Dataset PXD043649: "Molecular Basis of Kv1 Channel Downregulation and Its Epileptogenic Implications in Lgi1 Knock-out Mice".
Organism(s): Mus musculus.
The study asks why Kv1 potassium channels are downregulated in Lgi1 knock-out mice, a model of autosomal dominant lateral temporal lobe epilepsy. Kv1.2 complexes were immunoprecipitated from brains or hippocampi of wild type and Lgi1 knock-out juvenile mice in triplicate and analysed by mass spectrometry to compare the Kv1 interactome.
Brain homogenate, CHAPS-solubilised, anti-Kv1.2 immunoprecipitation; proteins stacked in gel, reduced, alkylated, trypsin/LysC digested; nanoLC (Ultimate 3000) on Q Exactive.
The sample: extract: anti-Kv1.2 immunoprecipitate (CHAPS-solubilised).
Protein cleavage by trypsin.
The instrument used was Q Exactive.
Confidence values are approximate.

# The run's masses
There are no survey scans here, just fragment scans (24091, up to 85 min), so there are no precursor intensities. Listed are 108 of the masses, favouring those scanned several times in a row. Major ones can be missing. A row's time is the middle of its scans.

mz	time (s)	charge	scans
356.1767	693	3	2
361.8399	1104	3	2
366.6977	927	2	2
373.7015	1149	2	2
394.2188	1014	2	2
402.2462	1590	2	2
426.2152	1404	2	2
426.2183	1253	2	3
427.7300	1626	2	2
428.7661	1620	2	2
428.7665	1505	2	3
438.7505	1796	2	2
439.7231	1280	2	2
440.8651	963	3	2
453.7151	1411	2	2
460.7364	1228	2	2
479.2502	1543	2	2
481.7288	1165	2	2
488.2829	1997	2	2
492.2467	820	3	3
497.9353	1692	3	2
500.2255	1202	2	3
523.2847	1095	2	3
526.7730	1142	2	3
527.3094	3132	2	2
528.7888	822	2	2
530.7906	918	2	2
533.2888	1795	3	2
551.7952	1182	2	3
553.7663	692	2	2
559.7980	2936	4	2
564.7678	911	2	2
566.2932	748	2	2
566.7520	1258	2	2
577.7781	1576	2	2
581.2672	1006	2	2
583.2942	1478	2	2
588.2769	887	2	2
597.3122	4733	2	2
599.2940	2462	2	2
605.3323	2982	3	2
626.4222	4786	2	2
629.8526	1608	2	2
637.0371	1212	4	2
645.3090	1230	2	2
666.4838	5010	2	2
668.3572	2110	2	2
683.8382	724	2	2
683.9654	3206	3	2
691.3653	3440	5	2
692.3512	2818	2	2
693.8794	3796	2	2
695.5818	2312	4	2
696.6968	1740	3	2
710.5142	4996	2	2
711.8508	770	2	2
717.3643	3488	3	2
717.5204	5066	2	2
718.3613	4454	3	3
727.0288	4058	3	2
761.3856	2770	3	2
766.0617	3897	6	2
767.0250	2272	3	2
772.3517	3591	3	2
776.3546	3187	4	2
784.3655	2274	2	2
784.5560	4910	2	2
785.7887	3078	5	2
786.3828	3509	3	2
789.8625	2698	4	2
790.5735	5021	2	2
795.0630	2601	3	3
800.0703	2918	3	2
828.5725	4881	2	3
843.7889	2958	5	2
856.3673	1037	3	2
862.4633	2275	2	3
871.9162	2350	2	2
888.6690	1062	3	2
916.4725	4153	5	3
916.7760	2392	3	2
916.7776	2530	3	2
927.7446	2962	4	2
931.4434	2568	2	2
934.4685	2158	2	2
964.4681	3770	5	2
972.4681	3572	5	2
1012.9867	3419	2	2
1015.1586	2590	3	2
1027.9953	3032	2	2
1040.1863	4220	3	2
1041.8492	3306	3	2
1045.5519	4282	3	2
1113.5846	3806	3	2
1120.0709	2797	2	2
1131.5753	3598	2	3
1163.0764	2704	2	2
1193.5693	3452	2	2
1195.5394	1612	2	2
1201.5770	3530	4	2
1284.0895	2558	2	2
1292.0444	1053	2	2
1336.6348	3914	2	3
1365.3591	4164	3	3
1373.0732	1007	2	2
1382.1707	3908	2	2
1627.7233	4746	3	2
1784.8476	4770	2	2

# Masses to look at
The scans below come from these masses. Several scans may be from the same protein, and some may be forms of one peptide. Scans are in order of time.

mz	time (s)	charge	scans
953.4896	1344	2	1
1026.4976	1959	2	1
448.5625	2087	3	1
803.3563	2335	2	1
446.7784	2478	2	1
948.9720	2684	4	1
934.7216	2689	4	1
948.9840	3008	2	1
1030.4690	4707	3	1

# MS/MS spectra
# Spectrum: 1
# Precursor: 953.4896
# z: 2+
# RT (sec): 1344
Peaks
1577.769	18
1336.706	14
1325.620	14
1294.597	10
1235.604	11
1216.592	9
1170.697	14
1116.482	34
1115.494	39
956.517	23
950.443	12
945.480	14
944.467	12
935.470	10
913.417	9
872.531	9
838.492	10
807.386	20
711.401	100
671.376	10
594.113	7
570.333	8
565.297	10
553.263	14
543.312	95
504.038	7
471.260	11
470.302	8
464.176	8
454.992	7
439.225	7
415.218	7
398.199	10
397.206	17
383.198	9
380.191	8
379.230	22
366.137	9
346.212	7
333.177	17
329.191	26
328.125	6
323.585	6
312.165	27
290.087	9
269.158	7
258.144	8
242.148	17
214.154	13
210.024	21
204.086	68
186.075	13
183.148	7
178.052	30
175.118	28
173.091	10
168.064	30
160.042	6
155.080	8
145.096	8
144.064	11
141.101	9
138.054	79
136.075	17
Plausible peptides:
* ATGPAPGPSVDRETVAAPGR [good, 90%]
Protein: Microtubule-associated protein 6 (Map6, Q7TSJ2)
Annotated peaks:
175.118  y1
312.165  y3-17
329.191  y3
956.517  y9
1577.769  b17
242.148  internal VAA
1336.706  y13-18
944.467  precursor-18(2+)
950.443  b11
471.260  y5
1235.604  b13
398.199  b5
173.091  b2
671.376  y7
383.198  y4-17
380.191  b5-18
145.096  a2
570.333  y6
155.080  b2-18

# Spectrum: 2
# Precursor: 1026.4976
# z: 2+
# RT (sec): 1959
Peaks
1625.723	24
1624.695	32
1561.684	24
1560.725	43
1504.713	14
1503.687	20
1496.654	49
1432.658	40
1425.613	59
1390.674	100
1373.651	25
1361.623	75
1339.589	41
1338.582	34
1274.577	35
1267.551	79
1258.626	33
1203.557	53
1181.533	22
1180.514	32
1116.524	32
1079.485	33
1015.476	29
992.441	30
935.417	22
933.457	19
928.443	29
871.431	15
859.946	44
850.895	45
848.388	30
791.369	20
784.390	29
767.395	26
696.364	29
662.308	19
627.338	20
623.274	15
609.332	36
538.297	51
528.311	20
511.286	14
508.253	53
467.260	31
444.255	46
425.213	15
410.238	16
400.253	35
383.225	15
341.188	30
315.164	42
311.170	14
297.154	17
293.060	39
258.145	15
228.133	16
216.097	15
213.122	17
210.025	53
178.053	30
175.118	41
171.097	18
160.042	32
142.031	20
Plausible peptides:
* SGLGLGAASASTSGSGPADSVM[Oxidation]R [good, 90%]
Protein: Microtubule-associated protein 6 (Map6, Q7TSJ2)
Annotated peaks:
1267.551  y13
1361.623  y15-64
1425.613  y15
1203.557  y13-64
508.253  y4
538.297  b7-18
1496.654  y16
444.255  y4-64
1560.725  y18-64
315.164  b4
1339.589  y14 isotope
175.118  y1
1432.658  y16-64
609.332  b8-18
1338.582  y14
1079.485  y11
1624.695  y18
1180.514  y12
1116.524  y12-64
467.260  b6-18
848.388  y8
992.441  y10
928.443  y10-64
696.364  b9-18
784.390  y8-64
1015.476  y11-64
767.395  b10-18
935.417  y9
627.338  b8
791.369  y7
1503.687  y17-64
297.154  b4-18
228.133  internal GLG
410.238  b5-18
623.274  y5
258.145  b3

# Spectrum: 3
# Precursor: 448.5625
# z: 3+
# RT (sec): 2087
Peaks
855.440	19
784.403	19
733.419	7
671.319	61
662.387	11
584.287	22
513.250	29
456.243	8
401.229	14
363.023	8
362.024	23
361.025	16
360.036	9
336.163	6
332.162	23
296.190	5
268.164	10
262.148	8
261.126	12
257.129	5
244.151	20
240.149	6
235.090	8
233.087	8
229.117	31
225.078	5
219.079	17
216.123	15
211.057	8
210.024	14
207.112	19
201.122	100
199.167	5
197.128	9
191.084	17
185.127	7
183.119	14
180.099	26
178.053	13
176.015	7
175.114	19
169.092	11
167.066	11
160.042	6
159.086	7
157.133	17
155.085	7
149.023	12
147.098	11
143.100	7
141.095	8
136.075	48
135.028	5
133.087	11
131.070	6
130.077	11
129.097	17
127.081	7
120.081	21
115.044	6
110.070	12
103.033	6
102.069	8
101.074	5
Plausible peptides:
* DLIM[Oxidation]ALSAGGHSR [firm, 99%]
Protein: Potassium voltage-gated channel subfamily A member 4 (Kcna4, Q61423)
Annotated peaks:
201.122  a2
671.319  y7
229.117  b2
513.250  y5
332.162  internal IM[Oxidation]A
584.287  y6
855.440  y9
784.403  y8
110.070  immonium H
262.148  y2
336.163  y7(2+)
257.129  y5(2+)

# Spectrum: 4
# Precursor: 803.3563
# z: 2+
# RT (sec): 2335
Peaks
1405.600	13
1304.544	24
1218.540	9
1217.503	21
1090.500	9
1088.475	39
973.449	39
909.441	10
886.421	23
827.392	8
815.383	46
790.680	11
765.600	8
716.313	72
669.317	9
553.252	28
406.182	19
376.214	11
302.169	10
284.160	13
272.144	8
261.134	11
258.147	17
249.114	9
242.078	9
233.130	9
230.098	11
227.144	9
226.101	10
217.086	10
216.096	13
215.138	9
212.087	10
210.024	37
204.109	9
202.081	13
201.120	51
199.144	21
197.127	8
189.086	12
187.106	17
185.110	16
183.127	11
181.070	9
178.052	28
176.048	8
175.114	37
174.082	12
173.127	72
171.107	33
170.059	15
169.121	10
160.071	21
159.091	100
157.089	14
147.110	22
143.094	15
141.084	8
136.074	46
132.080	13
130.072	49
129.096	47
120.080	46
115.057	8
Plausible peptides:
* SLTSEDSAVYFC[Carbamidomethyl]AR [good, 90%]
Protein: Ighg protein (Ighg, Q8R3H6) (or a close relative)
Annotated peaks:
716.313  y5
173.127  a2
201.120  b2
815.383  y6
120.080  immonium F
136.074  immonium Y
1088.475  y9
973.449  y8
175.114  y1
553.252  y4
1304.544  y11
886.421  y7
1217.503  y10
406.182  y3
1405.600  y12
284.160  b3-18
189.086  internal TS
302.169  b3
215.138  internal LT
197.127  internal LT-18

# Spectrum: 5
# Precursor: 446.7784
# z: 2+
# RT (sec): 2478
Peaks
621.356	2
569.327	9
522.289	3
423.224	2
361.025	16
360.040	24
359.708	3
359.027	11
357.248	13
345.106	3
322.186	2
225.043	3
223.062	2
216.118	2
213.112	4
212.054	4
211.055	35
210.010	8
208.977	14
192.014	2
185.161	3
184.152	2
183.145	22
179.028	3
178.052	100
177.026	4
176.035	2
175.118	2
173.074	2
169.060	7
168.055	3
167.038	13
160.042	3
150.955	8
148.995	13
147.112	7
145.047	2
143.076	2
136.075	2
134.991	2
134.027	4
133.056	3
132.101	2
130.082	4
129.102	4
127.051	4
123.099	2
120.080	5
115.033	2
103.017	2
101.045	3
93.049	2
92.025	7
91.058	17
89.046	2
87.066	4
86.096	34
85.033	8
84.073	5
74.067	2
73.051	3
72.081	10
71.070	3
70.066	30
Plausible peptides:
* LPLPDPLK [good, 90%]
Protein: Protein-L-isoaspartate O-methyltransferase domain-containing protein 2 (Pcmtd2, Q8BHD8) (or a close relative)
Annotated peaks:
86.096  immonium L/I
70.066  immonium P
357.248  y3
569.327  y5
147.112  y1
129.102  y1-18
71.070  immonium P isotope

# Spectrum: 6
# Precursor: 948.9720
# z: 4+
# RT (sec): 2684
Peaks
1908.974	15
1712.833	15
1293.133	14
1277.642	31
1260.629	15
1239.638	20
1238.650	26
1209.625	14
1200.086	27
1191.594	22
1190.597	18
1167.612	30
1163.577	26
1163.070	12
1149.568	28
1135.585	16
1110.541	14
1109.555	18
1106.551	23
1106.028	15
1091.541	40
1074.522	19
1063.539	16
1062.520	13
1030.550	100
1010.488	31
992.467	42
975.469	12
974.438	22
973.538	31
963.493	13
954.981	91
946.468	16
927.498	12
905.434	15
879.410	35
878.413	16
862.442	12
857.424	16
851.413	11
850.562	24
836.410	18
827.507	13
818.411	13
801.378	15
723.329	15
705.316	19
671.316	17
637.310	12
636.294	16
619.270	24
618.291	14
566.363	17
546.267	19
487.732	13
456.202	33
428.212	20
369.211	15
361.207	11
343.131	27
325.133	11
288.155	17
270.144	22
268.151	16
Plausible peptides:
* QSSGLYSLSSVVSVTSSSQPVTC[Carbamidomethyl]NVAHPATNTK[Carbamidomethyl]VDK [speculative, 25%]
* QSSGLYSLSSVVSVTSSSQPVTC[Carbamidomethyl]NVAH[Carbamidomethyl]PATNTKVDK [speculative, 5%]
* none of these [fair, 70%]
These differ only in where the modification sits.
Annotated peaks (best match):
1030.550  y9
954.981  y17(2+)
992.467  b10-18
1091.541  b11-18
456.202  b5-17
1277.642  b13-18
1010.488  b10
1167.612  y10
1149.568  y21(2+)
1200.086  y22(2+)
343.131  b4-17
1238.650  y11
619.270  b6-17
1191.594  b12-17
270.144  internal PAT
705.316  b7-18
1190.597  b12-18
1109.555  b11
836.410  b8
671.316  internal PVTC[Carbamidomethyl]NV
288.155  y7(3+)
946.468  y17-17(2+)
636.294  b6
1712.833  y15
905.434  b9-18
1908.974  y17
723.329  b7
1106.028  y20(2+)
618.291  b6-18
1293.133  y24(2+)
1062.520  y19(2+)
818.411  b8-18
862.442  y24(3+)
361.207  y3

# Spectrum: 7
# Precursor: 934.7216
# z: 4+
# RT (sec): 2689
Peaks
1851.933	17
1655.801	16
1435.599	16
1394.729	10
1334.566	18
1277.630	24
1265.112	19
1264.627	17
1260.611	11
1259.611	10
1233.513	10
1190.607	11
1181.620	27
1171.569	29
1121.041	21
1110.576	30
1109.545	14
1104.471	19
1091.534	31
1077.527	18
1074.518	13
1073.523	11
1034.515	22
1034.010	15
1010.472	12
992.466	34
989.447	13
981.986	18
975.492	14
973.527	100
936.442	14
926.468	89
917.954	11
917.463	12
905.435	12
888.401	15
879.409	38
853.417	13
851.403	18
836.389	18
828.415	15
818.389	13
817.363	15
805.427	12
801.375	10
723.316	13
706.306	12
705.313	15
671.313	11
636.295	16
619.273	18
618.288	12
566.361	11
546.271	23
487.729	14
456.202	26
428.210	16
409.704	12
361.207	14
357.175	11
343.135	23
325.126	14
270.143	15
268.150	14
Plausible peptides:
* QSSGLYSLSSVVSVTSSSQPVTC[Carbamidomethyl]NVAHPATNTKVDK [good, 90%]
Annotated peaks:
973.527  y9
926.468  y17(2+)
992.466  b10-18
1091.534  b11-18
1110.576  y10
1171.569  y22(2+)
1181.620  y11
456.202  b5-17
1277.630  b13-18
1034.515  y19(2+) isotope
1121.041  y21(2+)
619.273  b6-17
981.986  y18-17(2+)
1077.527  y20(2+)
1264.627  y24(2+)
1851.933  y17
636.295  b6
1655.801  y15
828.415  y15(2+)
1034.010  y19(2+)
705.313  b7-18
270.143  internal PAT
361.207  y3
1109.545  b11
818.389  b8-18
723.316  b7
1010.472  b10
805.427  y7
917.463  y17-18(2+)
706.306  b7-17
905.435  b9-18
618.288  b6-18
1190.607  b12-18
917.954  y17-17(2+)
671.313  internal PVTC[Carbamidomethyl]NV

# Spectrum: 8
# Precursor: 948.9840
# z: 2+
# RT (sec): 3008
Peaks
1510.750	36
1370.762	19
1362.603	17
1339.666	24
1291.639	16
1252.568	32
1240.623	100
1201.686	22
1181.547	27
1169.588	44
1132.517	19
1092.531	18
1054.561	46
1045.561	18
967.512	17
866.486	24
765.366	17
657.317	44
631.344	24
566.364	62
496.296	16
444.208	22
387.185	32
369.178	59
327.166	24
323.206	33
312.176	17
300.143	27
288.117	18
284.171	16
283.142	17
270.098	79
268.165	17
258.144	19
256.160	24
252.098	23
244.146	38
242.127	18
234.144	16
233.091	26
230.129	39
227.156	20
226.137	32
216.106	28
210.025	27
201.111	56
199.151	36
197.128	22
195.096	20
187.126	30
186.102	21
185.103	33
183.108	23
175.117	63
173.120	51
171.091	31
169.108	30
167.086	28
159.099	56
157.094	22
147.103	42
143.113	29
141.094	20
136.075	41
Plausible peptides:
* [Acetyl]-ASSVGNVADSTGLAELAHR [good, 90%]
Protein: Isoform 2 of UDP-N-acetylglucosamine--peptide N-acetylglucosaminyltransferase 110 kDa subunit (Ogt, Q8CGY8-2)
Annotated peaks:
1240.623  y12
175.117  y1
369.178  b4-18
1054.561  y10
1169.588  y11
657.317  b7
1510.750  y15
387.185  b4
866.486  y8
444.208  b5
288.117  b3
312.176  y2
496.296  y4

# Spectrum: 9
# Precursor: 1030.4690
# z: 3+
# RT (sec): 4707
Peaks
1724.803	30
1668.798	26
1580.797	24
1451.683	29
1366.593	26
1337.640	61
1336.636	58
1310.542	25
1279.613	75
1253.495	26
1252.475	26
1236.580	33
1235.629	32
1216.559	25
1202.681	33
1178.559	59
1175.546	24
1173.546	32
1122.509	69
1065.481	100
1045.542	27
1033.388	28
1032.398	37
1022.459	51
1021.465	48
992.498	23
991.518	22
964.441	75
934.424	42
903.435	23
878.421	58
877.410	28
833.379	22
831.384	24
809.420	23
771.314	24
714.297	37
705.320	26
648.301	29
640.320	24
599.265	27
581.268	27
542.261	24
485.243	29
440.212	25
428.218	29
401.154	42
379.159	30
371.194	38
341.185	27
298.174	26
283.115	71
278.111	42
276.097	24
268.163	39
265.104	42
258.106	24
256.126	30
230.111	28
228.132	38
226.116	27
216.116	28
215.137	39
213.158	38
Plausible peptides:
* TPQNSADC[Carbamidomethyl]TYNLSSTLTLTSTQYNSH[Carbamidomethyl]K [speculative, 25%]
* [Carbamidomethyl]-TPQNSADC[Carbamidomethyl]TYNLSSTLTLTSTQYNSHK [speculative, 10%]
* none of these [fair, 65%]
These differ only in where the modification sits.
Annotated peaks (best match):
1122.509  y9
1337.640  y11 isotope
1336.636  y11
1021.465  y8
934.424  y7
714.297  b7
1724.803  y15
428.218  y3
581.268  b6-18
599.265  b6
341.185  y2
705.320  y5
1252.475  b11
542.261  y4
833.379  y6

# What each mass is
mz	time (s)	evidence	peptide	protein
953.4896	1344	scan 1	ATGPAPGPSVDRETVAAPGR	Map6
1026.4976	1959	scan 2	SGLGLGAASASTSGSGPADSVM[Oxidation]R	Map6
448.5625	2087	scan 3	DLIM[Oxidation]ALSAGGHSR	Kcna4
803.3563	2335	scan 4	SLTSEDSAVYFC[Carbamidomethyl]AR	Ighg (or a close relative)
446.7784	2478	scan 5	LPLPDPLK	Pcmtd2 (or a close relative)
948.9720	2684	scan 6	QSSGLYSLSSVVSVTSSSQPVTC[Carbamidomethyl]NVAHPATNTK[Carbamidomethyl]VDK (only a guess)	-
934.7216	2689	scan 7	QSSGLYSLSSVVSVTSSSQPVTC[Carbamidomethyl]NVAHPATNTKVDK	-
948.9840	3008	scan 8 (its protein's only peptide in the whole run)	[Acetyl]-ASSVGNVADSTGLAELAHR	Ogt (rests on one peptide)
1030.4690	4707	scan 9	TPQNSADC[Carbamidomethyl]TYNLSSTLTLTSTQYNSH[Carbamidomethyl]K (only a guess)	-

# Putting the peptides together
- Scans 1 and 2: 2 peptides of Microtubule-associated protein 6 (Map6, Q7TSJ2). These scans cover residues 78-120 of its 906 residues.